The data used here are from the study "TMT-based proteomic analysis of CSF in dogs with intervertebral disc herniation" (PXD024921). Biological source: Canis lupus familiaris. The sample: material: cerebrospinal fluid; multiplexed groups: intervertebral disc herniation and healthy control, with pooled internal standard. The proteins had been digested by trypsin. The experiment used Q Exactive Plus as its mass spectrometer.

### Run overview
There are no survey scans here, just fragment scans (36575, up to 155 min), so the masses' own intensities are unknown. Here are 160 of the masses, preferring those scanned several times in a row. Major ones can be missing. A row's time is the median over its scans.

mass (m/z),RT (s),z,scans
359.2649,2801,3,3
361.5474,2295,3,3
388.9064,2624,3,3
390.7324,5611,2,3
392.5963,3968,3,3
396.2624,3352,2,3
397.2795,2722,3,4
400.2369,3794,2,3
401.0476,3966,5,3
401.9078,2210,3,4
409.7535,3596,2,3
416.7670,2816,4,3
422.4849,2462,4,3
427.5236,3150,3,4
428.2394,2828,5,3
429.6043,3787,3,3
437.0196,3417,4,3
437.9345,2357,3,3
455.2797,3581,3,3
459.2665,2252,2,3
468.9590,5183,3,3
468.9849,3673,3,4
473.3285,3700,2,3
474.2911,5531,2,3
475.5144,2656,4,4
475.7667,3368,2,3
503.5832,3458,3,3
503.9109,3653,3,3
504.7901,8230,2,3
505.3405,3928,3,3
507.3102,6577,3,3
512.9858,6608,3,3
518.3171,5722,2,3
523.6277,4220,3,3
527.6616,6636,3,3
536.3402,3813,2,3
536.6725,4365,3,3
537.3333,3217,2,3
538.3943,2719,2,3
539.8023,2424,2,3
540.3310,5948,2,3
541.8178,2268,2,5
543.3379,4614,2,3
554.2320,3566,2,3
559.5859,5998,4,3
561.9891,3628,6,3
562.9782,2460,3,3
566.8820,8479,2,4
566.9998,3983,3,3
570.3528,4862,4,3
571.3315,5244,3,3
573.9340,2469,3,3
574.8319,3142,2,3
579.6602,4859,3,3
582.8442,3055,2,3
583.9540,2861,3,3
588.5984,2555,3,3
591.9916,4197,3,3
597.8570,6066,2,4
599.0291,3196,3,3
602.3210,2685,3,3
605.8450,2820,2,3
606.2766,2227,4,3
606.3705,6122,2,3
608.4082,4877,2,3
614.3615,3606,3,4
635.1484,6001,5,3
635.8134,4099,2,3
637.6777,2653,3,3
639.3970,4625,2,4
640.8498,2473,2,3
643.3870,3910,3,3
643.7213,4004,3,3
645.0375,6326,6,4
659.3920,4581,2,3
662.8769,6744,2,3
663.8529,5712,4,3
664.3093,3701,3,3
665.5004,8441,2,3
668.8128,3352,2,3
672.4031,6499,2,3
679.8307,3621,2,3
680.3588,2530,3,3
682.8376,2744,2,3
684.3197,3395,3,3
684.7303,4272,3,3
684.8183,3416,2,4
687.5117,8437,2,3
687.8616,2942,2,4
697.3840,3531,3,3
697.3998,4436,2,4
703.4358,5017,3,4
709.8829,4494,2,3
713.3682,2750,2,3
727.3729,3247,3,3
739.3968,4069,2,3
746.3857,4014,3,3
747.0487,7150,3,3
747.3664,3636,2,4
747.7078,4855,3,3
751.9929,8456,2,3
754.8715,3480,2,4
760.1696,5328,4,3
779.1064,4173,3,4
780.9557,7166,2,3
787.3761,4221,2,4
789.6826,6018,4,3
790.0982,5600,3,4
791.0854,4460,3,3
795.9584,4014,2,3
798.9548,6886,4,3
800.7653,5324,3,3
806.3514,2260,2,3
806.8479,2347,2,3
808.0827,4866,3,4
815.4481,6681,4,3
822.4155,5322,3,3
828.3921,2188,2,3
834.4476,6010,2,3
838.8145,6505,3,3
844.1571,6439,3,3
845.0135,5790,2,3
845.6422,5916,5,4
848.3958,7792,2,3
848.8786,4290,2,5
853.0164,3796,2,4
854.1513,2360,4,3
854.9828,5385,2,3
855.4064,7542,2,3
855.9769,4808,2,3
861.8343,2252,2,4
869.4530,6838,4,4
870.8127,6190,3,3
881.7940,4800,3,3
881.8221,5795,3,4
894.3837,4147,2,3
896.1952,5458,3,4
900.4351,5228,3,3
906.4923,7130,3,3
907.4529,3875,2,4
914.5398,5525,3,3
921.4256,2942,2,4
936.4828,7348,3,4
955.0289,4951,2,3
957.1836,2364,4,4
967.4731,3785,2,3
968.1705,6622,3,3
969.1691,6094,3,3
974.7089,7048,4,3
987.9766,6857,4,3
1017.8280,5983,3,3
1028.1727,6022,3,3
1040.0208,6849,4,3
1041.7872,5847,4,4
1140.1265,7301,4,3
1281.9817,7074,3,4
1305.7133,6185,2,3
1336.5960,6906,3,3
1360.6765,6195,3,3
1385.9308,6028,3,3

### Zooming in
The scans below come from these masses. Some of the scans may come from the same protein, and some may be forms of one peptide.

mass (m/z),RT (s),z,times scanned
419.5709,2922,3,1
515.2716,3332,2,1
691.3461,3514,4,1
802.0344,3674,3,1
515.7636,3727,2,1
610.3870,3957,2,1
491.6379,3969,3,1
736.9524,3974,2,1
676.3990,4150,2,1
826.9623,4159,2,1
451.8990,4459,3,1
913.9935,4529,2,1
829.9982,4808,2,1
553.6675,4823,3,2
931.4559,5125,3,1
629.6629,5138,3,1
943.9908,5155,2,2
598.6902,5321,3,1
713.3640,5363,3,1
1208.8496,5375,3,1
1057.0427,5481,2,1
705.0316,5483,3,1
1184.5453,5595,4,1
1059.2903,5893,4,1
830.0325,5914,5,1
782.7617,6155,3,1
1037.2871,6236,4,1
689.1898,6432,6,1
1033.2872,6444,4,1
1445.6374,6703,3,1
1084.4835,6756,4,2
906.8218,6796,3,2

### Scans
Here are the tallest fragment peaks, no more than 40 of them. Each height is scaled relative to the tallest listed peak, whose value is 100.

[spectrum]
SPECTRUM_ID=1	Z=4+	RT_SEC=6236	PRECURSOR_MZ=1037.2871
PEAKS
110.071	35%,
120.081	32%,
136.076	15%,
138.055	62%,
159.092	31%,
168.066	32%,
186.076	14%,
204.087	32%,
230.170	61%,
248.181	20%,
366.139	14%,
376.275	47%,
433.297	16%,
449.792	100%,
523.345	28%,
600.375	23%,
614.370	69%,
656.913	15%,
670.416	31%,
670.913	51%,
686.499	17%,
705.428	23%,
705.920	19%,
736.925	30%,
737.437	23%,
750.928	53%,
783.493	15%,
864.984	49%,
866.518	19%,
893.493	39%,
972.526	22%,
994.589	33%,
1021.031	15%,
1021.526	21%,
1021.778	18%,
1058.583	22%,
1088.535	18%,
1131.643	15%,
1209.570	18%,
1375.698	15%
Fragment assignments:
y(1) +K[TMT6plex] 376.275
y(2) +F 523.345
y(3) +F 670.416
y(4) +L 783.493
y(7) +GAM[Oxidation] 1058.583
b(2) +[TMT6plex]-VK[TMT6plex] 686.499
b(4)^2 +PD 449.792
b(7)^2 +VTE 614.370
b(8)^2 +L 670.913
b(9)^2 +C[Carbamidomethyl] 750.928
b(11)^2 +LD 864.984
b(12)^2 +G 893.493
y(7)-CH4SO 994.589
b(14)-NH3^2 1021.526
immonium H 110.071
immonium F 120.081
immonium W 159.092
whole tag 230.170
Proposed sequence: [TMT6plex]-VK[TMT6plex]PDVTELC[Carbamidomethyl]LDGWSFDATTLDEHGAM[Oxidation]LFFK[TMT6plex] (confidence 0.90)
Source protein: Hemopexin (HPX, A0A8C0T7L3)

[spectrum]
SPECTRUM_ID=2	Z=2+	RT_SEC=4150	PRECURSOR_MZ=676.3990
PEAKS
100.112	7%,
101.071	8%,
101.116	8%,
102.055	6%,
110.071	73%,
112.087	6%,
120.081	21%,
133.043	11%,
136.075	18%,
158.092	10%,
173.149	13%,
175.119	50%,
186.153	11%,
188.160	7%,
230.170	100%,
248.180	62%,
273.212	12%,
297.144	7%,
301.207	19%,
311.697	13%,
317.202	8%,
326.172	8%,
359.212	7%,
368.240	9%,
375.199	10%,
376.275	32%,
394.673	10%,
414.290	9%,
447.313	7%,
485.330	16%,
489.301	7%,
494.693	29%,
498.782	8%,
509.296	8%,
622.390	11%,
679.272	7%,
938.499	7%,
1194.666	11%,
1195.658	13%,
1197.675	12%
Fragment assignments:
y(1) +R 175.119
y(3) +AE 375.199
y(8) 938.499
b(1) +[TMT6plex]-A 301.207
b(2) +L 414.290
b(3) +A 485.330
b(4) +H 622.390
b(5)^2 +L 368.240
b(7)^2 +LE 489.301
y(1)-NH3 158.092
a(1) 273.212
immonium E 102.055
immonium H 110.071
immonium R-NH3 112.087
whole tag 230.170
Proposed sequence: [TMT6plex]-ALAHLLEAER (confidence 0.99)
Source protein: Proprotein convertase subtilisin/kexin type 1 inhibitor (A0A8C0N063)

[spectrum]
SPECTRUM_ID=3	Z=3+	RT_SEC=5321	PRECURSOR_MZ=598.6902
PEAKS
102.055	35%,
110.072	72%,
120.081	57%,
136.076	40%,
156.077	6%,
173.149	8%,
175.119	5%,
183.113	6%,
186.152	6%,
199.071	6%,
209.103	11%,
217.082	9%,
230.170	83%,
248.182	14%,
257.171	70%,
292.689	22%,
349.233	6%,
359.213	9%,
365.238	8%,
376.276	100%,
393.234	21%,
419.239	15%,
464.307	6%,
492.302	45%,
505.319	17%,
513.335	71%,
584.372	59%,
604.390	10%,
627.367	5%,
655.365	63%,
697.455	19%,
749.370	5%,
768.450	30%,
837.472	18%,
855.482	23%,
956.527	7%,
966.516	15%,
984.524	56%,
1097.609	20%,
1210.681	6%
Fragment assignments:
y(1) +K[TMT6plex] 376.276
y(2) +H 513.335
y(2)^2 257.171
y(3) +A 584.372
y(3)^2 292.689
y(4) +L 697.455
y(4)^2 349.233
b(1) +[TMT6plex]-Y 393.234
b(2) +V 492.302
b(3) +Y 655.365
b(4) +I 768.450
b(5) +S 855.482
b(6) +E 984.524
b(7) +L 1097.609
b(8) +L 1210.681
b(5)-H2O 837.472
b(6)-H2O 966.516
a(1) 365.238
a(2) 464.307
a(3) 627.367
a(6) 956.527
int SE-H2O 199.071
int AH 209.103
int SE 217.082
immonium E 102.055
immonium H 110.072
immonium Y 136.076
whole tag 230.170
Proposed sequence: [TMT6plex]-YVYISELLAHK[TMT6plex] (confidence 0.99)
Source protein: Paraoxonase (PON1, A0A8C0NUH5)

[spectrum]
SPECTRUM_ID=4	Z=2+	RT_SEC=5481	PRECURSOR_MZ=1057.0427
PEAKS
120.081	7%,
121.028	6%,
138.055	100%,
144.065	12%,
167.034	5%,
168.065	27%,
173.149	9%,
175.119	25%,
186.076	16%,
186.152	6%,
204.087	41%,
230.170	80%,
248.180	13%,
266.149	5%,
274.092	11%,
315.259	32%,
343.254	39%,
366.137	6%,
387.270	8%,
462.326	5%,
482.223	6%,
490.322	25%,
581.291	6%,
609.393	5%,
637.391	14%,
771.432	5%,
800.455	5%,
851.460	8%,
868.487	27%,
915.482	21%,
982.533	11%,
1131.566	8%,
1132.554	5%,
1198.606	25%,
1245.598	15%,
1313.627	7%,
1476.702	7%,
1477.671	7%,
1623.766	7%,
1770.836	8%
Fragment assignments:
y(1) +R 175.119
y(3) +VI 387.270
y(7) 771.432
y(8) +P 868.487
y(9) +N 982.533
y(11) +SE 1198.606
y(12) +D 1313.627
y(13) +Y 1476.702
y(14) +F 1623.766
y(15) +F 1770.836
b(1) +[TMT6plex]-I 343.254
b(2) +F 490.322
b(3) +F 637.391
b(4) +Y 800.455
b(5) +D 915.482
b(7) +SE 1131.566
b(8) +N 1245.598
y(8)-NH3 851.460
a(1) 315.259
a(2) 462.326
a(3) 609.393
int PPA 266.149
int PPASE 482.223
int PPASEV 581.291
immonium F 120.081
whole tag 230.170
Proposed sequence: [TMT6plex]-IFFYDSENPPASEVIR (confidence 0.99)
Source protein: Paraoxonase (PON1, A0A8C0NUH5)

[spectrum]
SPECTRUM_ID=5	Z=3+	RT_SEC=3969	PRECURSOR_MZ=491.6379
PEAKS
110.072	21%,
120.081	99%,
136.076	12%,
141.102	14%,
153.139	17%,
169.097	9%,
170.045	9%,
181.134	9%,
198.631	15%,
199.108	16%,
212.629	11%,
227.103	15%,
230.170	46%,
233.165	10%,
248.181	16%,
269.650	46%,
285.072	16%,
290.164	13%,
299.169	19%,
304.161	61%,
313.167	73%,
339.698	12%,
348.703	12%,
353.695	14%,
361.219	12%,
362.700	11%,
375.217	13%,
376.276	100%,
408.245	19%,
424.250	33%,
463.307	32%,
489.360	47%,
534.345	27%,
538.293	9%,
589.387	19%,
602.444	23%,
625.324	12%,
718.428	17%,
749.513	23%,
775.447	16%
Fragment assignments:
y(1) +K[TMT6plex] 376.276
y(2) +L 489.360
y(3) +L 602.444
y(4) +F 749.513
b(2) +[TMT6plex]-GH 424.250
b(2)^2 212.629
b(3) +N 538.293
b(3)^2 269.650
b(4) +S 625.324
b(4)^2 313.167
b(5)^2 +V 362.700
b(4)-H2O^2 304.161
b(5)-H2O^2 353.695
immonium H 110.072
immonium F 120.081
whole tag 230.170
Proposed sequence: [TMT6plex]-GHNSVFLLK[TMT6plex] (confidence 0.99)
Source protein: Hemopexin (HPX, A0A8C0T7L3)

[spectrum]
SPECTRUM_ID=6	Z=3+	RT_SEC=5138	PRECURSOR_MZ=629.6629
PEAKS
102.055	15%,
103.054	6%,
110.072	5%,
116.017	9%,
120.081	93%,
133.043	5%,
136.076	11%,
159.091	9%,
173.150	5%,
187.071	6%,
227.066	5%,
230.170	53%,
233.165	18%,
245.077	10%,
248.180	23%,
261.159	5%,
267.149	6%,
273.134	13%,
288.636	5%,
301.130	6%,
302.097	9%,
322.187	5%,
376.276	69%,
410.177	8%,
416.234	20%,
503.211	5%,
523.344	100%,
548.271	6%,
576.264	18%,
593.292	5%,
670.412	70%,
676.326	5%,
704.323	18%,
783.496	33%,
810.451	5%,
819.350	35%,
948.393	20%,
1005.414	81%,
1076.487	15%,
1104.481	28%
Fragment assignments:
y(1) +K[TMT6plex] 376.276
y(2) +F 523.344
y(3) +F 670.412
y(4) +L 783.496
b(2) +[TMT6plex]-GE 416.234
b(3) +C[Carbamidomethyl] 576.264
b(4) +Q 704.323
b(5) +D 819.350
b(6) +E 948.393
b(7) +G 1005.414
b(8) +V 1104.481
a(3) 548.271
a(4) 676.326
a(8) 1076.487
int EG 187.071
int DE-H2O 227.066
int LF-CO 233.165
int DE 245.077
int LF 261.159
int DEG 302.097
immonium E 102.055
immonium F 120.081
immonium C(cam) 133.043
whole tag 230.170
Proposed sequence: [TMT6plex]-GEC[Carbamidomethyl]QDEGVLFFK[TMT6plex] (confidence 0.99)
Source protein: Hemopexin (HPX, A0A8C0T7L3)

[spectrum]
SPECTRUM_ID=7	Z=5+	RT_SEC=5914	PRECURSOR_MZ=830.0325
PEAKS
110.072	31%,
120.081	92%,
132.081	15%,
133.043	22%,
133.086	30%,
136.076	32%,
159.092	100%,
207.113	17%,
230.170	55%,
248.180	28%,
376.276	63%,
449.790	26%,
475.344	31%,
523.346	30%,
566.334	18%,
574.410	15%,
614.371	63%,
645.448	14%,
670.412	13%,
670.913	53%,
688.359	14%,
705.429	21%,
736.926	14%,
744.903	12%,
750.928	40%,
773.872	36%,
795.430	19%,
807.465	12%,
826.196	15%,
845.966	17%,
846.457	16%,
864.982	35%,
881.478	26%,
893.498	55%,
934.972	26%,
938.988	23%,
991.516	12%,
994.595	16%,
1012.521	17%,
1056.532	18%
The same neutral mass as scan 1, in a different charge state, but 5 min earlier. Recurring here: scan 1's b(7)^2, b(8)^2, b(9)^2, b(11)^2, b(12)^2, y(1), y(2) and y(3).
Fragment assignments:
y(1) +K[TMT6plex] 376.276
y(2) +F 523.346
y(3) +F 670.412
b(4)^2 449.790
b(7)^2 +VTE 614.371
b(8)^2 +L 670.913
b(9)^2 +C[Carbamidomethyl] 750.928
b(10)^2 +L 807.465
b(11)^2 +D 864.982
b(12)^2 +G 893.498
y(7)-CH4SO 994.595
immonium H 110.072
immonium F 120.081
immonium C(cam) 133.043
immonium W 159.092
whole tag 230.170
Proposed sequence: [TMT6plex]-VK[TMT6plex]PDVTELC[Carbamidomethyl]LDGWSFDATTLDEHGAM[Oxidation]LFFK[TMT6plex] (confidence 0.90)
Source protein: Hemopexin (HPX, A0A8C0T7L3)

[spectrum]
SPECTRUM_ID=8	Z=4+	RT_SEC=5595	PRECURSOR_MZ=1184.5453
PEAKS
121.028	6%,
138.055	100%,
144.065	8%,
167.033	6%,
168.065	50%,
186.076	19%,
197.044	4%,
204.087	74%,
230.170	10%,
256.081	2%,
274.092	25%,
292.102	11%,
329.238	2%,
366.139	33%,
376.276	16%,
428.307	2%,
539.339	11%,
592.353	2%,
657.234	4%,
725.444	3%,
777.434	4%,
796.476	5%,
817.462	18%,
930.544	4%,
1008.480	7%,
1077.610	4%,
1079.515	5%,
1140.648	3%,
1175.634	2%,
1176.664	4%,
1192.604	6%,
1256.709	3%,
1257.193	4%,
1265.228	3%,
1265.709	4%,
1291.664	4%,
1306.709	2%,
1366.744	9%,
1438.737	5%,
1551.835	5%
Fragment assignments: no assignments
Proposed sequence: unidentified

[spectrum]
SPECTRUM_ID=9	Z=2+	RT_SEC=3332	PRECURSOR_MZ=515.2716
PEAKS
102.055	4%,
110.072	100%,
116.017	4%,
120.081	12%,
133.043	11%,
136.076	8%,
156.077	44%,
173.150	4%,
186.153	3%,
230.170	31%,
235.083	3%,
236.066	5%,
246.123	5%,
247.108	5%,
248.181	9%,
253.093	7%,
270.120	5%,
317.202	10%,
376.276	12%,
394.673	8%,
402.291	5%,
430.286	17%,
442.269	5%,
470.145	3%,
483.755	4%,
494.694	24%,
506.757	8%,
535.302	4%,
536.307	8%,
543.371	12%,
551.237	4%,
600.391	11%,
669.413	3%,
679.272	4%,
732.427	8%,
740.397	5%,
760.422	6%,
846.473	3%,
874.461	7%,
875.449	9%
Fragment assignments:
y(1) +H 156.077
y(2) +N 270.120
b(1) +[TMT6plex]-S 317.202
b(2) +L 430.286
b(3) +L 543.371
b(4) +G 600.391
b(5) +C[Carbamidomethyl] 760.422
b(6) +N 874.461
y(2)-NH3 253.093
y(4)-NH3 470.145
a(2) 402.291
a(5) 732.427
a(6) 846.473
precursor-NH3^2 506.757
immonium H 110.072
immonium C(cam) 133.043
whole tag 230.170
Proposed sequence: [TMT6plex]-SLLGC[Carbamidomethyl]NH (confidence 0.99)
Source protein: Hemopexin (HPX, A0A8C0T7L3)

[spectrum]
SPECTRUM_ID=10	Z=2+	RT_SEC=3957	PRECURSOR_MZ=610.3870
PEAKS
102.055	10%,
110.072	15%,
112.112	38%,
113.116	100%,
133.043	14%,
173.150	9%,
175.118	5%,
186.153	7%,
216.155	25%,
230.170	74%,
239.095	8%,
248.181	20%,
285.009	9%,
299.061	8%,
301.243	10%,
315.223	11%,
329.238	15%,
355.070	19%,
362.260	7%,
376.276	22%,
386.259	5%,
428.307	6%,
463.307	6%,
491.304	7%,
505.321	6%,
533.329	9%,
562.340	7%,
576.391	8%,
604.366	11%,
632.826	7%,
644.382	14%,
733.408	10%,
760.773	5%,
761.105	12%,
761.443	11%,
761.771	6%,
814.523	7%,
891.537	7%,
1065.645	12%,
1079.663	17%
Fragment assignments:
y(1) +K[TMT6plex] 376.276
y(6) 891.537
b(1) +[TMT6plex]-V 329.238
b(2) +V 428.307
a(1) 301.243
whole tag 230.170
Proposed sequence: [TMT6plex]-VVDSLTK[TMT6plex] (confidence 0.40)
Source protein: 5'-nucleotidase domain-containing protein 1 (NT5DC1, A0A8C0S8E5), if the peptide is right

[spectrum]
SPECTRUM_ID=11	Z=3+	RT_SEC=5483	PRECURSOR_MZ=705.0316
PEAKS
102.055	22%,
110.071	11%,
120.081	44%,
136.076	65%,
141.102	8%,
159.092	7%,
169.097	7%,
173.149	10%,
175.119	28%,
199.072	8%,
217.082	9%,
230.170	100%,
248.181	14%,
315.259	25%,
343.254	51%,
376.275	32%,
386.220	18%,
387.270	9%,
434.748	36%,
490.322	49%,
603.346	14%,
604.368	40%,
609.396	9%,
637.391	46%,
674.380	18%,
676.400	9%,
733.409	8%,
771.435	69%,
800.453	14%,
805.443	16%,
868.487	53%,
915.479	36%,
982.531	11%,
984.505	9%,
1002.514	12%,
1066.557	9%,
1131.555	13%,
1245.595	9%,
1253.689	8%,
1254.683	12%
The same neutral mass as scan 4, at another charge and at about the same time. Recurring here: that scan's b(5), b(7), b(8), y(1), y(3), y(7), y(8) and y(9).
Fragment assignments:
y(1) +R 175.119
y(3) +VI 387.270
y(5) +SE 603.346
y(6) +A 674.380
y(7) +P 771.435
y(7)^2 386.220
y(8) +P 868.487
y(8)^2 434.748
y(9) +N 982.531
b(1) +[TMT6plex]-I 343.254
b(2) +F 490.322
b(3) +F 637.391
b(4) +Y 800.453
b(5) +D 915.479
b(6) +S 1002.514
b(7) +E 1131.555
b(8) +N 1245.595
b(6)-H2O 984.505
a(1) 315.259
a(3) 609.396
int PA-CO 141.102
int PA 169.097
int SE-H2O 199.072
int SE 217.082
immonium E 102.055
immonium F 120.081
immonium Y 136.076
whole tag 230.170
Proposed sequence: [TMT6plex]-IFFYDSENPPASEVIR (confidence 0.99)
Source protein: Paraoxonase (PON1, A0A8C0NUH5)
Likely co-fragmented peptide: [TMT6plex]-LFWEPMK[TMT6plex]/2 at m/z 704.91, with y(1) 376.275, y(3) 604.368, b(3) 676.400, y(4) 733.409, b(4) 805.443, y(6) 1066.557

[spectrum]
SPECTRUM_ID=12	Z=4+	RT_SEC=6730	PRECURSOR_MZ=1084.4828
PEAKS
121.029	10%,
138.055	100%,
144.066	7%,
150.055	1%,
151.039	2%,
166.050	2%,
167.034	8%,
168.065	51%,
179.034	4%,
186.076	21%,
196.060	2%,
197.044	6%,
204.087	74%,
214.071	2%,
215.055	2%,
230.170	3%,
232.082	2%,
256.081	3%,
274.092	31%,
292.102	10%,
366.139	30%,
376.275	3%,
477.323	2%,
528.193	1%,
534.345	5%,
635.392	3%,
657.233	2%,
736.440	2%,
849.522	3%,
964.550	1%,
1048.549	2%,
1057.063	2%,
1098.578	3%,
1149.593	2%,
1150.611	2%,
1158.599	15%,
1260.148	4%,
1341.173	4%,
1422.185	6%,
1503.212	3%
Fragment assignments:
y(1) +K[TMT6plex] 376.275
y(2) +T 477.323
y(3) +G 534.345
y(4) +T 635.392
y(5) +T 736.440
y(6) +L 849.522
y(7) +D 964.550
HexNAc fragment oxonium 138.055
HexNAc fragment oxonium 144.066
HexNAc-2H2O oxonium 168.065
HexNAc-H2O oxonium 186.076
HexNAc oxonium 204.087
NeuAc-H2O oxonium 274.092
NeuAc oxonium 292.102
HexHexNAc oxonium 366.139
Hex2HexNAc oxonium 528.193
HexHexNAcNeuAc oxonium 657.233
Y0^2 1057.063
Y1^2 1158.599
Y2^2 1260.148
Y3^2 1341.173
Y4^2 1422.185
Y5^2 1503.212
whole tag 230.170
Proposed sequence: [TMT6plex]-GNQTWFWDLTTGTK[TMT6plex] with an N-glycan of about 2222 Da, composition not settled (confidence 0.90)
Source protein: Hemopexin (HPX, A0A8C0T7L3)

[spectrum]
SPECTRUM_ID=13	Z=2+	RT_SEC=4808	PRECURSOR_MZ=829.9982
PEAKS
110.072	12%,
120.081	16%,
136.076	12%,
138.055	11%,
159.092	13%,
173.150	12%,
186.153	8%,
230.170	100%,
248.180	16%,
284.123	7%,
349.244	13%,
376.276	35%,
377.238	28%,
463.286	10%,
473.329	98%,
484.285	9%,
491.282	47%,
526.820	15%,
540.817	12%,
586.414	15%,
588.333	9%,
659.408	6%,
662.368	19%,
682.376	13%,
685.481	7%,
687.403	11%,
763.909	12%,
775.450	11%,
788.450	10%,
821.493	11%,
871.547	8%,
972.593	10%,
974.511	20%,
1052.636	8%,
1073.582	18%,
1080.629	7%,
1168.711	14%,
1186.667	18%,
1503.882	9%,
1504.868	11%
Fragment assignments:
y(1) +K[TMT6plex] 376.276
y(2) +P 473.329
y(3) +L 586.414
y(4) +V 685.481
y(6) +GE 871.547
y(7) +T 972.593
y(9) +PV 1168.711
b(1) +[TMT6plex]-F 377.238
b(2) +N 491.282
b(3) +P 588.333
b(4) +V 687.403
b(5) +T 788.450
b(7) +GE 974.511
b(8) +V 1073.582
b(9) +L 1186.667
a(1) 349.244
a(2) 463.286
a(4) 659.408
immonium F 120.081
whole tag 230.170
Proposed sequence: [TMT6plex]-FNPVTGEVLPK[TMT6plex] (confidence 0.99)
Source protein: Hemopexin (HPX, A0A8C0T7L3)

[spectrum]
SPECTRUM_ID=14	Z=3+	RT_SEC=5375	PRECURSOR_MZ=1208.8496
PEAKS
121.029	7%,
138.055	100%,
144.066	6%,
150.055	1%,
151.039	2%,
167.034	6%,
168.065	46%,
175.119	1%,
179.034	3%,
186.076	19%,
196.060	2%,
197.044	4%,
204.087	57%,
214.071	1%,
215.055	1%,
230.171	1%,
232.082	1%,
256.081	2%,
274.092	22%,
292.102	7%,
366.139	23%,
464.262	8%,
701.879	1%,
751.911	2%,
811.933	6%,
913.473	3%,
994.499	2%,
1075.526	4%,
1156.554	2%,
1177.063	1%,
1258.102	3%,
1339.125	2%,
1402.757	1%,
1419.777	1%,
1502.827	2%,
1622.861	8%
Fragment assignments:
y(1) +R 175.119
y(4) +AAF 464.262
HexNAc fragment oxonium 138.055
HexNAc fragment oxonium 144.066
HexNAc-2H2O oxonium 168.065
HexNAc-H2O oxonium 186.076
HexNAc oxonium 204.087
NeuAc-H2O oxonium 274.092
NeuAc oxonium 292.102
HexHexNAc oxonium 366.139
Y1^2 811.933
Y2^2 913.473
Y3^2 994.499
Y4^2 1075.526
Y5^2 1156.554
Y0 1419.777
Y1 1622.861
whole tag 230.171
Proposed sequence: [TMT6plex]-N[Glycan:HexNAc4Hex5NeuAc2]LTSPVDAAFR (confidence 0.90)
Source protein: Hemopexin (HPX, A0A8C0T7L3)

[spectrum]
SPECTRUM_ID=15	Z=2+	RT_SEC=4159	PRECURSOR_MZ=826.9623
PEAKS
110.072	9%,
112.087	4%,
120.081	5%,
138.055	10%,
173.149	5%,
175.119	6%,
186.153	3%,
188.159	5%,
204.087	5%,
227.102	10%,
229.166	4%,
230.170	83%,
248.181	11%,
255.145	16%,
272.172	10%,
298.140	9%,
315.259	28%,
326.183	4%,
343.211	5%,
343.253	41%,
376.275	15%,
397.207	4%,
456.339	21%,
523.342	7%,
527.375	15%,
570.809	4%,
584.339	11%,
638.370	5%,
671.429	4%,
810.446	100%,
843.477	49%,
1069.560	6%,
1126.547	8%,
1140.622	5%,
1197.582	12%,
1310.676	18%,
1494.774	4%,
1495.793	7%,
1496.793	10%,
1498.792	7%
Fragment assignments:
y(1) +R 175.119
y(2) +P 272.172
y(3) +A 343.211
y(8) 810.446
y(12) 1126.547
y(13) +A 1197.582
y(14) +L 1310.676
b(1) +[TMT6plex]-I 343.253
b(2) +L 456.339
b(3) +A 527.375
b(5) +GS 671.429
b(7) +GD 843.477
b(9) +PE 1069.560
b(10) +A 1140.622
y(2)-NH3 255.145
y(3)-NH3 326.183
a(1) 315.259
int PE 227.102
int PEA 298.140
int PEAV 397.207
immonium R-NH3 112.087
whole tag 230.170
Proposed sequence: [TMT6plex]-ILAGSGDPEAVAAPR (confidence 0.99)
Source protein: Proprotein convertase subtilisin/kexin type 1 inhibitor (A0A8C0N063)

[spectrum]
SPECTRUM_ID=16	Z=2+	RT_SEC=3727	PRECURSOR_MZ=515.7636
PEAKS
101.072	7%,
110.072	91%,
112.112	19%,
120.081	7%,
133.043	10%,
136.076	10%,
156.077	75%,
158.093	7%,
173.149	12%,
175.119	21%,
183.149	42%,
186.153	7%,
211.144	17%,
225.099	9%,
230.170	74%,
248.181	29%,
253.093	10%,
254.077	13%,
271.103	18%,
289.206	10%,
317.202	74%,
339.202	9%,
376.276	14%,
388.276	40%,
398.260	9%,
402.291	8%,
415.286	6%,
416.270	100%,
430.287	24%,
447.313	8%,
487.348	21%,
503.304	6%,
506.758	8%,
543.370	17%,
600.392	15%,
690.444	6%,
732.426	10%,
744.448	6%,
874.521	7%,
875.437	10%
Compared with scan 9, the neutral mass is about 0.98 Da heavier. Shared peaks include scan 9's b(1), b(2), b(3), b(4) and y(1). Moved by the same mass: scan 9's y(2) to 271.103.
Fragment assignments:
y(1) +H 156.077
y(2) +N[Deamidated] 271.103
b(1) +[TMT6plex]-S 317.202
b(2) +L 430.287
b(3) +L 543.370
b(4) +G 600.392
y(2)-H2O 253.093
y(2)-NH3 254.077
a(1) 289.206
a(2) 402.291
precursor-H2O^2 506.758
immonium H 110.072
immonium C(cam) 133.043
whole tag 230.170
Proposed sequence: [TMT6plex]-SLLGC[Carbamidomethyl]N[Deamidated]H (confidence 0.99)
Source protein: Hemopexin (HPX, A0A8C0T7L3)

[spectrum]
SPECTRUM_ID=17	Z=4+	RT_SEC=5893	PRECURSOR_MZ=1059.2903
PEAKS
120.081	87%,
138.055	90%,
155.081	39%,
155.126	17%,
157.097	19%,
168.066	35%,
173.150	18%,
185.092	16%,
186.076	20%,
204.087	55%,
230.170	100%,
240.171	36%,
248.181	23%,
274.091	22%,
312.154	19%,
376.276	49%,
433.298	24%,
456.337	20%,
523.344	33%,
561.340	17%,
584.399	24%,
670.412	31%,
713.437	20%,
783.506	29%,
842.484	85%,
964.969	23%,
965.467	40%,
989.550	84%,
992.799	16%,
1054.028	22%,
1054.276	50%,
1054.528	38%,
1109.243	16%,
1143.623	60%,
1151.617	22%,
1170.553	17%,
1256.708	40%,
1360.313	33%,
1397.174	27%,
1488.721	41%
Fragment assignments:
y(1) +K[TMT6plex] 376.276
y(2) +F 523.344
y(3) +F 670.412
y(4) +L 783.506
y(24)^2 1488.721
y(24)^3 992.799
b(2) +[TMT6plex]-LL 456.337
b(3) +Q 584.399
b(4) +E 713.437
b(5) +E 842.484
b(6) +F 989.550
b(8) +PG 1143.623
b(9) +I 1256.708
precursor-H2O^4 1054.276
precursor-NH3^4 1054.528
int PG 155.081
int GV 157.097
int PS 185.092
int PVD 312.154
immonium F 120.081
whole tag 230.170
Proposed sequence: [TMT6plex]-LLQEEFPGIPSPVDAAVEC[Carbamidomethyl]HRGEC[Carbamidomethyl]QDEGVLFFK[TMT6plex] via the M+2 peak (confidence 0.90)
Source protein: Hemopexin (HPX, A0A8C0T7L3)

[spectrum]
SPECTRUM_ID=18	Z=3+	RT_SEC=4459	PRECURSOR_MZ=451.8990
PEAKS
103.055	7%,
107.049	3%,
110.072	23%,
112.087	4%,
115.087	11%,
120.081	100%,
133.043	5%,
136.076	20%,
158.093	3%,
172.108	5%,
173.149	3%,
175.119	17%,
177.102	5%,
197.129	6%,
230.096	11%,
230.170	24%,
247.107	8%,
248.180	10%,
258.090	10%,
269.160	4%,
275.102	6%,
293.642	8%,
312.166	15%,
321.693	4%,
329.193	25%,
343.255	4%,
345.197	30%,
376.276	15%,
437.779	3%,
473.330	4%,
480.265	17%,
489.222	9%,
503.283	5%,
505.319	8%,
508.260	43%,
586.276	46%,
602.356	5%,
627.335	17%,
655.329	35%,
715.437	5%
Fragment assignments:
y(1) +R 175.119
y(3) +PG 329.193
y(4) +C[Carbamidomethyl] 489.222
y(5) +P 586.276
y(5)^2 293.642
b(1) +[TMT6plex]-D 345.197
b(2) +Y 508.260
b(3) +F 655.329
y(1)-NH3 158.093
y(3)-NH3 312.166
a(2) 480.265
a(3) 627.335
int PC[Carbamidomethyl]-CO 230.096
int PC[Carbamidomethyl] 258.090
immonium R-NH3 112.087
immonium F 120.081
immonium C(cam) 133.043
immonium Y 136.076
whole tag 230.170
Proposed sequence: [TMT6plex]-DYFIPC[Carbamidomethyl]PGR (confidence 0.99)
Source protein: Hemopexin (HPX, A0A8C0T7L3)

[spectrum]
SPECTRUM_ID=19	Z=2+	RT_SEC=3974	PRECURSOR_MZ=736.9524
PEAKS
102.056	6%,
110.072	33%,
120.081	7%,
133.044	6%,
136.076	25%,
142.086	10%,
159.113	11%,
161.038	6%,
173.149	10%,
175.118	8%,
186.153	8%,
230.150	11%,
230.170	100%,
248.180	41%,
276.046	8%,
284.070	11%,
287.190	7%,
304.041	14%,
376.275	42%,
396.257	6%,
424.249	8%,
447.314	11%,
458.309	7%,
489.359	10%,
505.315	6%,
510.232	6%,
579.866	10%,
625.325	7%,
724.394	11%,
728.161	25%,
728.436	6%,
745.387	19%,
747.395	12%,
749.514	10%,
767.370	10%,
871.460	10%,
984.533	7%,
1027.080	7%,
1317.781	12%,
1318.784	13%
Same neutral mass as scan 5, at another charge and at about the same time. Recurring here: that scan's b(2), b(4), y(1), y(2) and y(4).
Fragment assignments:
y(1) +K[TMT6plex] 376.275
y(2) +L 489.359
y(4) +FL 749.514
b(1) +[TMT6plex]-G 287.190
b(2) +H 424.249
b(4) +NS 625.325
b(5) +V 724.394
b(6) +F 871.460
a(2) 396.257
precursor-NH3^2 728.436
immonium H 110.072
immonium F 120.081
whole tag 230.170
Proposed sequence: [TMT6plex]-GHNSVFLLK[TMT6plex] (confidence 0.99)
Source protein: Hemopexin (HPX, A0A8C0T7L3)

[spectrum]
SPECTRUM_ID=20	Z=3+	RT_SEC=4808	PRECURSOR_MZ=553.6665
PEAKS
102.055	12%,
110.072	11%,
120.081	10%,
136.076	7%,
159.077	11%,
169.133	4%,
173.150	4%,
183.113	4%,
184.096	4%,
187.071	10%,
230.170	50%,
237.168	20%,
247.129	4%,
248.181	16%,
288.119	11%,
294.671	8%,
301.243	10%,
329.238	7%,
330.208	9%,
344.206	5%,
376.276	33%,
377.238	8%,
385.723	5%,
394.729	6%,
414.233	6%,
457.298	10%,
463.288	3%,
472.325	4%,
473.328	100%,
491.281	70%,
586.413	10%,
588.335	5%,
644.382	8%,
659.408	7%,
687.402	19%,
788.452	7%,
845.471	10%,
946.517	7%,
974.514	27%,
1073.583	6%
Same neutral mass as scan 13, in a different charge state and at about the same time. The peaks in common include that scan's b(3), b(4), b(5), b(7), b(8), y(1), y(2) and y(3).
Fragment assignments:
y(1) +K[TMT6plex] 376.276
y(2) +P 473.328
y(2)^2 237.168
y(3) +L 586.413
b(1) +[TMT6plex]-F 377.238
b(2) +N 491.281
b(3) +P 588.335
b(4) +V 687.402
b(5) +T 788.452
b(6) +G 845.471
b(7) +E 974.514
b(8) +V 1073.583
a(2) 463.288
a(4) 659.408
a(7) 946.517
int TG 159.077
int GE 187.071
int TGE 288.119
immonium E 102.055
immonium F 120.081
whole tag 230.170
Proposed sequence: [TMT6plex]-FNPVTGEVLPK[TMT6plex] (confidence 0.99)
Source protein: Hemopexin (HPX, A0A8C0T7L3)

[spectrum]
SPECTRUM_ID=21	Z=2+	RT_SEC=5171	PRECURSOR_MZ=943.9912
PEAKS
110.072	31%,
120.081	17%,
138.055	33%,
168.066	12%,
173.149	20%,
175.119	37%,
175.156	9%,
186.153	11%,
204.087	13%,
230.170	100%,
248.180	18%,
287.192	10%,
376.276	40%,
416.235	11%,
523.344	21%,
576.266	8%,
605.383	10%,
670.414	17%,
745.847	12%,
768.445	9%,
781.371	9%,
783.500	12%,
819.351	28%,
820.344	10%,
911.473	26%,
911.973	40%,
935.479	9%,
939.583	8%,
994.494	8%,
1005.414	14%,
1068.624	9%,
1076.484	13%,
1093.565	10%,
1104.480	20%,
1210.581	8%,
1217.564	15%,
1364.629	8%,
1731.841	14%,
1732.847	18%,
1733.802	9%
Same neutral mass as scan 6, at another charge. The peaks in common include that scan's b(3), b(5), b(7), b(8), y(1), y(2), y(3) and y(4).
Fragment assignments:
y(1) +K[TMT6plex] 376.276
y(2) +F 523.344
y(3) +F 670.414
y(4) +L 783.500
y(6) +GV 939.583
y(7) +E 1068.624
b(1) +[TMT6plex]-G 287.192
b(2) +E 416.235
b(3) +C[Carbamidomethyl] 576.266
b(5) +QD 819.351
b(7) +EG 1005.414
b(8) +V 1104.480
b(9) +L 1217.564
b(10) +F 1364.629
a(8) 1076.484
precursor-NH3^2 935.479
immonium F 120.081
whole tag 230.170
Proposed sequence: [TMT6plex]-GEC[Carbamidomethyl]QDEGVLFFK[TMT6plex] (confidence 0.99)
Source protein: Hemopexin (HPX, A0A8C0T7L3)

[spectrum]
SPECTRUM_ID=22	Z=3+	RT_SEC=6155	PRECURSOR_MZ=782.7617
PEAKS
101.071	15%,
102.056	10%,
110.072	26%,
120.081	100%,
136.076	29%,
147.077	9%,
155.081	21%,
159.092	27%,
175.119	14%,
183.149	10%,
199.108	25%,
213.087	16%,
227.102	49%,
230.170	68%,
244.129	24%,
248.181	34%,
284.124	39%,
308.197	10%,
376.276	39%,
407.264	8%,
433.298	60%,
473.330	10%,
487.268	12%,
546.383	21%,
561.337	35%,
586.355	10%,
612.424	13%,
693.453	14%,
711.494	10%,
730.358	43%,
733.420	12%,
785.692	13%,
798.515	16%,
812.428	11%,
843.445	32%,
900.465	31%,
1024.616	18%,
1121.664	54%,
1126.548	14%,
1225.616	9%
Fragment assignments:
y(1) +R 175.119
y(8) 798.515
y(10) +PE 1024.616
y(11) +P 1121.664
y(11)^2 561.337
b(3) +[TMT6plex]-AAD 487.268
b(5) +QD 730.358
b(6) +L 843.445
b(7) +G 900.465
b(9) +PE 1126.548
b(10) +V 1225.616
int GPE 284.124
immonium Q 101.071
immonium E 102.056
whole tag 230.170
Proposed sequence: [TMT6plex]-AADQDLGPEVPPEGVLGALLR (confidence 0.90)
Source protein: Proprotein convertase subtilisin/kexin type 1 inhibitor (A0A8C0N063)

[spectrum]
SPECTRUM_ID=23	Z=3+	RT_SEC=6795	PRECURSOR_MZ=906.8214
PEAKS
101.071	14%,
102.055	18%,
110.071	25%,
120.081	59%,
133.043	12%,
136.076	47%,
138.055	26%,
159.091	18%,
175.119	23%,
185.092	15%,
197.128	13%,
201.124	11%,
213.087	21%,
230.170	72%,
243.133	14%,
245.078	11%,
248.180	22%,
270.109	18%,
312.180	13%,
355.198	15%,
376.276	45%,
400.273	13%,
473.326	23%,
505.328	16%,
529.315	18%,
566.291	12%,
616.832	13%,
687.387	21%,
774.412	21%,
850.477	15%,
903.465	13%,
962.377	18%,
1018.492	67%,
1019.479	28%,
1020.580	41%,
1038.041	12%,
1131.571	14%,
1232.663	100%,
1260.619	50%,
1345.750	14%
Fragment assignments:
y(1) +R 175.119
y(8) 850.477
y(10) +GL 1020.580
y(12) +PN[Deamidated] 1232.663
y(12)^2 616.832
y(13) +L 1345.750
b(2) +[TMT6plex]-GI 400.273
b(3) +E 529.315
b(5) +TG 687.387
b(6) +S 774.412
b(7) +E 903.465
b(8) +D 1018.492
b(9) +L 1131.571
b(10) +E 1260.619
int PN[Deamidated]-CO 185.092
int IS 201.124
int PN[Deamidated] 213.087
int IE 243.133
int ED 245.078
int PN[Deamidated]G 270.109
immonium E 102.055
immonium F 120.081
whole tag 230.170
Proposed sequence: [TMT6plex]-GIETGSEDLEILPN[Deamidated]GLAFISSGLR (confidence 0.90)
Source protein: Paraoxonase (PON1, A0A8C0NUH5)

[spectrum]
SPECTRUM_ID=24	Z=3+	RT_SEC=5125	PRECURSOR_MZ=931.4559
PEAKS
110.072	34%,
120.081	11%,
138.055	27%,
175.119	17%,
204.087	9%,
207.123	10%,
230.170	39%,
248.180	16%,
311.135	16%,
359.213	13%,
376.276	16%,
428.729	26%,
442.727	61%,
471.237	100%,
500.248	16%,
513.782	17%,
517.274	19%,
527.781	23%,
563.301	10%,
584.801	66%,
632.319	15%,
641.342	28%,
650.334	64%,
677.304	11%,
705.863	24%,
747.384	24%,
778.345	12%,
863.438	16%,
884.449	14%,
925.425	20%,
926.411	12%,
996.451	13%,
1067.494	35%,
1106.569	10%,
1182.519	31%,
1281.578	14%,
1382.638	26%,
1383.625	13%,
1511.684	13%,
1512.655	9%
Fragment assignments:
y(1) +R 175.119
y(5) 517.274
y(6) +C[Carbamidomethyl] 677.304
y(7) +T 778.345
y(8) +F 925.425
y(9) +A 996.451
y(10) +A 1067.494
y(11) +D 1182.519
y(12) +V 1281.578
y(13) +T 1382.638
y(14) +E 1511.684
b(1) +[TMT6plex]-E 359.213
b(3) +FG 563.301
b(4) +S 650.334
b(5) +P 747.384
b(6) +H 884.449
b(6)^2 442.727
b(7)^2 +G 471.237
b(8)^2 +I 527.781
b(9)^2 +N 584.801
b(10)^2 +L 641.342
b(11)^2 +E 705.863
b(14)^2 +TVD 863.438
y(5)-NH3 500.248
b(4)-H2O 632.319
immonium H 110.072
immonium F 120.081
whole tag 230.170
Proposed sequence: [TMT6plex]-EFGSPHGINLETVDAAFTC[Carbamidomethyl]PGTSR (confidence 0.99)
Source protein: Hemopexin (HPX, A0A8C0T7L3)

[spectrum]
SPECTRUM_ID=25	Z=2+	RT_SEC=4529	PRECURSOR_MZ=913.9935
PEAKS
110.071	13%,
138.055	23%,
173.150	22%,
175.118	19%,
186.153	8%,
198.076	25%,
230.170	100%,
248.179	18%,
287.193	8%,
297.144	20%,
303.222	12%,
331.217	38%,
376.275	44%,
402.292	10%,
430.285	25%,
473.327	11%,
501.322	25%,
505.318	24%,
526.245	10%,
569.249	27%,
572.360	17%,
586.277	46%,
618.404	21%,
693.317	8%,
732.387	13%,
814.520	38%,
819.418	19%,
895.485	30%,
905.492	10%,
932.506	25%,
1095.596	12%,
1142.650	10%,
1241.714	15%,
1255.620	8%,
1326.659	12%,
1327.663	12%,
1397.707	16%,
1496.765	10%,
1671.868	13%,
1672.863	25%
Fragment assignments:
y(1) +R 175.118
y(5) 586.277
y(8) +PIV 895.485
y(10) +SL 1095.596
y(11) +C[Carbamidomethyl] 1255.620
y(12) +A 1326.659
y(13) +A 1397.707
y(14) +V 1496.765
b(1) +[TMT6plex]-T 331.217
b(2) +V 430.285
b(3) +A 501.322
b(4) +A 572.360
b(5) +C[Carbamidomethyl] 732.387
b(6) +S 819.418
b(7) +L 932.506
b(9) +PI 1142.650
b(10) +V 1241.714
y(5)-NH3 569.249
a(1) 303.222
a(2) 402.292
a(3) 473.327
precursor-NH3^2 905.492
whole tag 230.170
y(12) 13C 1327.663
Proposed sequence: [TMT6plex]-TVAAC[Carbamidomethyl]SLPIVPGPC[Carbamidomethyl]R (confidence 0.99)
Source protein: Protein AMBP (AMBP, A0A8I3RV60)

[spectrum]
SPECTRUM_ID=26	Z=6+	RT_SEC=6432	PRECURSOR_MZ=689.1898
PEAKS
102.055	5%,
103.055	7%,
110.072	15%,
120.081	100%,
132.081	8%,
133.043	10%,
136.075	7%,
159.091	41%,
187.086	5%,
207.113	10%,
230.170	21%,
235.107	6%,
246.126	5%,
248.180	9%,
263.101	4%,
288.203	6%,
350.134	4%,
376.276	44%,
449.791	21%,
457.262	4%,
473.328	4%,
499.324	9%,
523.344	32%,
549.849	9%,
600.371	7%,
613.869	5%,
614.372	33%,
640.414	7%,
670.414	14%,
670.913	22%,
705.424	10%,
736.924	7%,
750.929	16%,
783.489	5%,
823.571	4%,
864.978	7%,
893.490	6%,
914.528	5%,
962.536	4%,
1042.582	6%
Compared with scan 1, this peptide measures about 16.02 Da lighter. Recurring here: that scan's b(8)^2, b(9)^2, b(11)^2, b(12)^2, y(1), y(2), y(3) and y(4). Shifted by that mass: that scan's y(7) to 1042.582.
Fragment assignments:
y(1) +K[TMT6plex] 376.276
y(2) +F 523.344
y(3) +F 670.414
y(4) +L 783.489
y(5) +M 914.528
y(7) +GA 1042.582
b(4)^2 449.791
b(5)^2 +V 499.324
b(6)^2 +T 549.849
b(7)^2 +E 614.372
b(8)^2 +L 670.913
b(9)^2 +C[Carbamidomethyl] 750.929
b(11)^2 +LD 864.978
b(12)^2 +G 893.490
int SF-CO 207.113
int SF 235.107
int FD 263.101
int SFD 350.134
immonium E 102.055
immonium H 110.072
immonium F 120.081
immonium C(cam) 133.043
immonium W 159.091
whole tag 230.170
Proposed sequence: [TMT6plex]-VK[TMT6plex]PDVTELC[Carbamidomethyl]LDGWSFDATTLDEHGAMLFFK[TMT6plex] (confidence 0.90)
Source protein: Hemopexin (HPX, A0A8C0T7L3)

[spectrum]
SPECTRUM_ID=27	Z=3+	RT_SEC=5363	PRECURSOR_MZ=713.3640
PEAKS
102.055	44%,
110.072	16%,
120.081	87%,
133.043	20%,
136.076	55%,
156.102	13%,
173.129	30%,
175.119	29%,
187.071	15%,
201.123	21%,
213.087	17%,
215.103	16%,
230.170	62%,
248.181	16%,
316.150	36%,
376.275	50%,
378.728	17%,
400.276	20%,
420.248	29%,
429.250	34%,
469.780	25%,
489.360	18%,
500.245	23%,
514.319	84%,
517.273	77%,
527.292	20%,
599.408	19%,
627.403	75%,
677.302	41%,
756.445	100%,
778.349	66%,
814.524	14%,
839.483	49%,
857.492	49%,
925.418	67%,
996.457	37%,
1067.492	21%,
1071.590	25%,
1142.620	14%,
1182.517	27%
Relative to scan 24, this peptide measures about 654.28 Da lighter. Recurring here: scan 24's y(1), y(5), y(6), y(7), y(8), y(9), y(10) and y(11).
Fragment assignments:
y(1) +R 175.119
y(5) 517.273
y(6) +C[Carbamidomethyl] 677.302
y(7) +T 778.349
y(8) +F 925.418
y(9) +A 996.457
y(10) +A 1067.492
y(11) +D 1182.517
b(2) +[TMT6plex]-GI 400.276
b(3) +N 514.319
b(4) +L 627.403
b(5) +E 756.445
b(6) +T 857.492
b(8) +VD 1071.590
b(9) +A 1142.620
y(5)-NH3 500.245
b(6)-H2O 839.483
a(4) 599.408
int TV-CO 173.129
int DA 187.071
int TV 201.123
int VD 215.103
int TVD 316.150
immonium E 102.055
immonium F 120.081
immonium C(cam) 133.043
whole tag 230.170
Proposed sequence: [TMT6plex]-GINLETVDAAFTC[Carbamidomethyl]PGTSR (confidence 0.99)
Source protein: Hemopexin (HPX, A0A8C0T7L3)

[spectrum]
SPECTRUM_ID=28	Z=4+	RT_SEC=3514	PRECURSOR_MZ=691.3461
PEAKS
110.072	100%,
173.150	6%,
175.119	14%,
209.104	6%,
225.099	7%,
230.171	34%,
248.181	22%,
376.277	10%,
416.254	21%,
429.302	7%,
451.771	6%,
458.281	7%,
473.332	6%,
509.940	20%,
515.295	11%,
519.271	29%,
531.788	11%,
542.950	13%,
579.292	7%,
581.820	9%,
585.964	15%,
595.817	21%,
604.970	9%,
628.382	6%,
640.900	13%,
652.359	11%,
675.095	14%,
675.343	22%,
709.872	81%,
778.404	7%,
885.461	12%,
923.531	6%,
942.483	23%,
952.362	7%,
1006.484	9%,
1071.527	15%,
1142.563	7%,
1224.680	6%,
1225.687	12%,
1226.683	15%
Fragment assignments:
y(1) +R 175.119
y(5) 579.292
y(9) 1006.484
b(3)^2 +[TMT6plex]-K[TMT6plex]ED 416.254
b(4)^2 +A 451.771
b(5)^2 +C[Carbamidomethyl] 531.788
b(6)^2 +Q 595.817
b(7)^2 +L 652.359
b(8)^2 +D 709.872
b(9)^2 +H 778.404
b(9)^3 519.271
b(10)^3 +A 542.950
b(11)^3 +E 585.964
b(12)^3 +G 604.970
y(5)-CH4SO 515.295
y(6)-CH4SO 628.382
y(8)-CH4SO 885.461
y(9)-CH4SO 942.483
y(10)-CH4SO 1071.527
y(11)-CH4SO 1142.563
precursor-CH4SO^4 675.095
int HA 209.104
immonium H 110.072
whole tag 230.171
precursor-CH4SO^4 13C 675.343
Proposed sequence: [TMT6plex]-K[TMT6plex]EDAC[Carbamidomethyl]QLDHAEGPC[Carbamidomethyl]LGM[Oxidation]VTR via the M+1 peak (confidence 0.99)
Source protein: Protein AMBP (AMBP, A0A8I3RV60)

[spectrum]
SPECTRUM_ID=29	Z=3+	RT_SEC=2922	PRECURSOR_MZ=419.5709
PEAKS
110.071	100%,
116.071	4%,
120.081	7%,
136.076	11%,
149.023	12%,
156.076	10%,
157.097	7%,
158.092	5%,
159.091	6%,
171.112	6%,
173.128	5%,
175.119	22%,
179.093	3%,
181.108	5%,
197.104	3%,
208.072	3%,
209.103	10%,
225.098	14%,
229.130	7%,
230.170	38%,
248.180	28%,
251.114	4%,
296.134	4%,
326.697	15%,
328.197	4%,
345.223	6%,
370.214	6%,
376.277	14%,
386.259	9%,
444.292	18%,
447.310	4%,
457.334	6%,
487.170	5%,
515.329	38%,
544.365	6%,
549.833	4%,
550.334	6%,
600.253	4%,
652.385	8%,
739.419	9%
Fragment assignments:
y(1) +H 156.076
y(4) +GC[Carbamidomethyl]N 487.170
y(5) +L 600.253
b(2) +VK[TMT6plex] 457.334
b(3) +S 544.365
immonium H 110.071
whole tag 230.170
Proposed sequence: VK[TMT6plex]SLLGC[Carbamidomethyl]NH (confidence 0.70)
Source protein: Hemopexin (HPX, A0A8C0T7L3), if the peptide is right

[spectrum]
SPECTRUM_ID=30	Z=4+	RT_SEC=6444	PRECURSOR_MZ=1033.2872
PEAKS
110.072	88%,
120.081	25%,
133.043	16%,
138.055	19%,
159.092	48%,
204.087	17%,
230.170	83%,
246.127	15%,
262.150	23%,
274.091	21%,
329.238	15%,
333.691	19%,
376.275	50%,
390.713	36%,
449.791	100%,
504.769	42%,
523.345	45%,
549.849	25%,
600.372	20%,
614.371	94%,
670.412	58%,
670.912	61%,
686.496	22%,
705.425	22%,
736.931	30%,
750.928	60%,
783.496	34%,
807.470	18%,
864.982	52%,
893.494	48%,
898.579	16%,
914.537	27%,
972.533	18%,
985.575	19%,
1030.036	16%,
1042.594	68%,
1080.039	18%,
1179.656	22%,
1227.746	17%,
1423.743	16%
Same neutral mass as scan 26, in a different charge state and at about the same time. The peaks in common include scan 26's b(11)^2, b(12)^2, y(1), y(2), y(3), y(4), y(5) and y(7).
Fragment assignments:
y(1) +K[TMT6plex] 376.275
y(2) +F 523.345
y(3) +F 670.412
y(4) +L 783.496
y(5) +M 914.537
y(6) +A 985.575
y(7) +G 1042.594
y(8) +H 1179.656
y(17)^2 1080.039
b(1) +[TMT6plex]-V 329.238
b(2) +K[TMT6plex] 686.496
b(4) +PD 898.579
b(4)^2 449.791
b(6)^2 +VT 549.849
b(7)^2 +E 614.371
b(8)^2 +L 670.912
b(9)^2 +C[Carbamidomethyl] 750.928
b(10)^2 +L 807.470
b(11)^2 +D 864.982
b(12)^2 +G 893.494
immonium H 110.072
immonium F 120.081
immonium C(cam) 133.043
immonium W 159.092
whole tag 230.170
Proposed sequence: [TMT6plex]-VK[TMT6plex]PDVTELC[Carbamidomethyl]LDGWSFDATTLDEHGAMLFFK[TMT6plex] (confidence 0.99)
Source protein: Hemopexin (HPX, A0A8C0T7L3)

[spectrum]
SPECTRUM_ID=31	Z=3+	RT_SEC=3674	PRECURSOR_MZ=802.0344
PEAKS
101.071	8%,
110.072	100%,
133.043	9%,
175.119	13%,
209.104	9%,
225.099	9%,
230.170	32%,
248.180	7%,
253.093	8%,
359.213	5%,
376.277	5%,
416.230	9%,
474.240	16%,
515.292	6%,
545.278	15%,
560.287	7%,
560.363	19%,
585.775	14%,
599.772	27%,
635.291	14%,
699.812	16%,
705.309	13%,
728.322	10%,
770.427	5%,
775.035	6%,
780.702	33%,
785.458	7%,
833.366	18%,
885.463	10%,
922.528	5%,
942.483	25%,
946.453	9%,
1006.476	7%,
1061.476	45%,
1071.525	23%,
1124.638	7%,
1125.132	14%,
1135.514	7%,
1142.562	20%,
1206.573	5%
Fragment assignments:
y(1) +R 175.119
y(9) 1006.476
y(10) +E 1135.514
b(1) +[TMT6plex]-E 359.213
b(2) +D 474.240
b(3) +A 545.278
b(4) +C[Carbamidomethyl] 705.309
b(5) +Q 833.366
b(6) +L 946.453
b(7) +D 1061.476
b(8)^2 +H 599.772
b(9)^2 +A 635.291
b(10)^2 +E 699.812
b(11)^2 +G 728.322
y(5)-CH4SO 515.292
y(8)-CH4SO 885.463
y(9)-CH4SO 942.483
y(10)-CH4SO 1071.525
y(11)-CH4SO 1142.562
precursor-CH4SO^3 780.702
int HA 209.104
int DH-CO 225.099
int DH 253.093
immonium Q 101.071
immonium H 110.072
immonium C(cam) 133.043
whole tag 230.170
Proposed sequence: [TMT6plex]-EDAC[Carbamidomethyl]QLDHAEGPC[Carbamidomethyl]LGM[Oxidation]VTR (confidence 0.99)
Source protein: Protein AMBP (AMBP, A0A8I3RV60)

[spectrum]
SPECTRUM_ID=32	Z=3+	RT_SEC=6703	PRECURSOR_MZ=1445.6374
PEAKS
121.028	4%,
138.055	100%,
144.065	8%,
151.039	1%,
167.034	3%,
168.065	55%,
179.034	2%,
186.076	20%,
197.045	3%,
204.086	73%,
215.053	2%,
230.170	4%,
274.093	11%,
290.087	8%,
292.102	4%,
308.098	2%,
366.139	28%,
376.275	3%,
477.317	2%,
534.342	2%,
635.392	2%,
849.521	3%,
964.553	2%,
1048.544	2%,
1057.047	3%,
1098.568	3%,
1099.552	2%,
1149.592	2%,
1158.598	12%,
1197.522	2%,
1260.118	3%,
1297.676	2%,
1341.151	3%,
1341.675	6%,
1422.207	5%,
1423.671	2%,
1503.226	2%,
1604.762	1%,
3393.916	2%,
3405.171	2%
Fragment assignments:
y(1) +K[TMT6plex] 376.275
y(2) +T 477.317
y(3) +G 534.342
y(4) +T 635.392
y(6) +LT 849.521
y(7) +D 964.553
y(9) +FW 1297.676
HexNAc fragment oxonium 138.055
HexNAc fragment oxonium 144.065
HexNAc-2H2O oxonium 168.065
HexNAc-H2O oxonium 186.076
HexNAc oxonium 204.086
NeuAc-H2O oxonium 274.093
NeuGc-H2O oxonium 290.087
NeuAc oxonium 292.102
NeuGc oxonium 308.098
HexHexNAc oxonium 366.139
Y0^2 1057.047
Y1^2 1158.598
Y2^2 1260.118
Y3^2 1341.151
Y4^2 1422.207
Y5^2 1503.226
whole tag 230.170
Proposed sequence: [TMT6plex]-GN[Glycan:HexNAc4Hex5NeuAc1NeuGc1]QTWFWDLTTGTK[TMT6plex] via the M+1 peak (confidence 0.90)
Source protein: Hemopexin (HPX, A0A8C0T7L3)

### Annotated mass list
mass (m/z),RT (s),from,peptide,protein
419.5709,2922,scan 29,VK[TMT6plex]SLLGC[Carbamidomethyl]NH (uncertain),"HPX, if the peptide is right"
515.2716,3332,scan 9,[TMT6plex]-SLLGC[Carbamidomethyl]NH,HPX
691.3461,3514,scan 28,[TMT6plex]-K[TMT6plex]EDAC[Carbamidomethyl]QLDHAEGPC[Carbamidomethyl]LGM[Oxidation]VTR via the M+1 peak,AMBP
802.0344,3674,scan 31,[TMT6plex]-EDAC[Carbamidomethyl]QLDHAEGPC[Carbamidomethyl]LGM[Oxidation]VTR,AMBP
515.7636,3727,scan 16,[TMT6plex]-SLLGC[Carbamidomethyl]N[Deamidated]H,HPX
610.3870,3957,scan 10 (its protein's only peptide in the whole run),[TMT6plex]-VVDSLTK[TMT6plex] (only a guess),"NT5DC1, if the peptide is right (rests on one peptide)"
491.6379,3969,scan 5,[TMT6plex]-GHNSVFLLK[TMT6plex],HPX
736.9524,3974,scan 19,[TMT6plex]-GHNSVFLLK[TMT6plex],HPX
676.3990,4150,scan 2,[TMT6plex]-ALAHLLEAER,Proprotein convertase subtilisin/kexin type 1 inhibitor (A0A8C0N063)
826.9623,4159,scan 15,[TMT6plex]-ILAGSGDPEAVAAPR,Proprotein convertase subtilisin/kexin type 1 inhibitor (A0A8C0N063)
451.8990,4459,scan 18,[TMT6plex]-DYFIPC[Carbamidomethyl]PGR,HPX
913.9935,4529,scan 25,[TMT6plex]-TVAAC[Carbamidomethyl]SLPIVPGPC[Carbamidomethyl]R,AMBP
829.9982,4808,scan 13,[TMT6plex]-FNPVTGEVLPK[TMT6plex],HPX
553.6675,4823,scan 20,[TMT6plex]-FNPVTGEVLPK[TMT6plex],HPX
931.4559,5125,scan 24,[TMT6plex]-EFGSPHGINLETVDAAFTC[Carbamidomethyl]PGTSR,HPX
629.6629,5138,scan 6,[TMT6plex]-GEC[Carbamidomethyl]QDEGVLFFK[TMT6plex],HPX
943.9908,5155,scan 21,[TMT6plex]-GEC[Carbamidomethyl]QDEGVLFFK[TMT6plex],HPX
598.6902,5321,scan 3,[TMT6plex]-YVYISELLAHK[TMT6plex],PON1
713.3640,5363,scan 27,[TMT6plex]-GINLETVDAAFTC[Carbamidomethyl]PGTSR,HPX
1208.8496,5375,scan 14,[TMT6plex]-N[Glycan:HexNAc4Hex5NeuAc2]LTSPVDAAFR,HPX
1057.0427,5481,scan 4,[TMT6plex]-IFFYDSENPPASEVIR,PON1
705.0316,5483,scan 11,[TMT6plex]-IFFYDSENPPASEVIR,PON1
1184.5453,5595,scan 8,unlabelled,-
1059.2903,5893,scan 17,[TMT6plex]-LLQEEFPGIPSPVDAAVEC[Carbamidomethyl]HRGEC[Carbamidomethyl]QDEGVLFFK[TMT6plex] via the M+2 peak,HPX
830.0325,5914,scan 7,[TMT6plex]-VK[TMT6plex]PDVTELC[Carbamidomethyl]LDGWSFDATTLDEHGAM[Oxidation]LFFK[TMT6plex],HPX
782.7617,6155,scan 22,[TMT6plex]-AADQDLGPEVPPEGVLGALLR,Proprotein convertase subtilisin/kexin type 1 inhibitor (A0A8C0N063)
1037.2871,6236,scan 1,[TMT6plex]-VK[TMT6plex]PDVTELC[Carbamidomethyl]LDGWSFDATTLDEHGAM[Oxidation]LFFK[TMT6plex],HPX
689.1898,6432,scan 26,[TMT6plex]-VK[TMT6plex]PDVTELC[Carbamidomethyl]LDGWSFDATTLDEHGAMLFFK[TMT6plex],HPX
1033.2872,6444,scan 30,[TMT6plex]-VK[TMT6plex]PDVTELC[Carbamidomethyl]LDGWSFDATTLDEHGAMLFFK[TMT6plex],HPX
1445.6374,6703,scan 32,[TMT6plex]-GN[Glycan:HexNAc4Hex5NeuAc1NeuGc1]QTWFWDLTTGTK[TMT6plex] via the M+1 peak,HPX
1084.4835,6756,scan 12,[TMT6plex]-GNQTWFWDLTTGTK[TMT6plex] carrying about 2222 Da of N-glycan of unsettled composition,HPX
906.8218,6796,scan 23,[TMT6plex]-GIETGSEDLEILPN[Deamidated]GLAFISSGLR,PON1

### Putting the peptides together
- Scans 1, 5, 6, 7, 9, 12, 13, 14, 16, 17, 18, 19, 20, 21, 24, 26, 27, 30 and 32: 11 peptides of Hemopexin (HPX, A0A8C0T7L3). These scans cover residues 38-67, 88-98, 100-108, 127-173, 205-215, 222-230, 344-367 and 452-458 of its 458 residues. Scan 29 may belong here too.
- Scans 2, 15 and 22: 3 peptides of Proprotein convertase subtilisin/kexin type 1 inhibitor (A0A8C0N063). These scans cover residues 230-239, 354-368 and 373-393 of its 412 residues.
- Scans 3, 4, 11 and 23: 3 peptides of Paraoxonase (PON1, A0A8C0NUH5). These scans cover residues 47-70, 234-244 and 291-306 of its 355 residues.
- Scans 25, 28 and 31: 3 peptides of Protein AMBP (AMBP, A0A8I3RV60). These scans cover residues 227-246 and 283-297 of its 398 residues.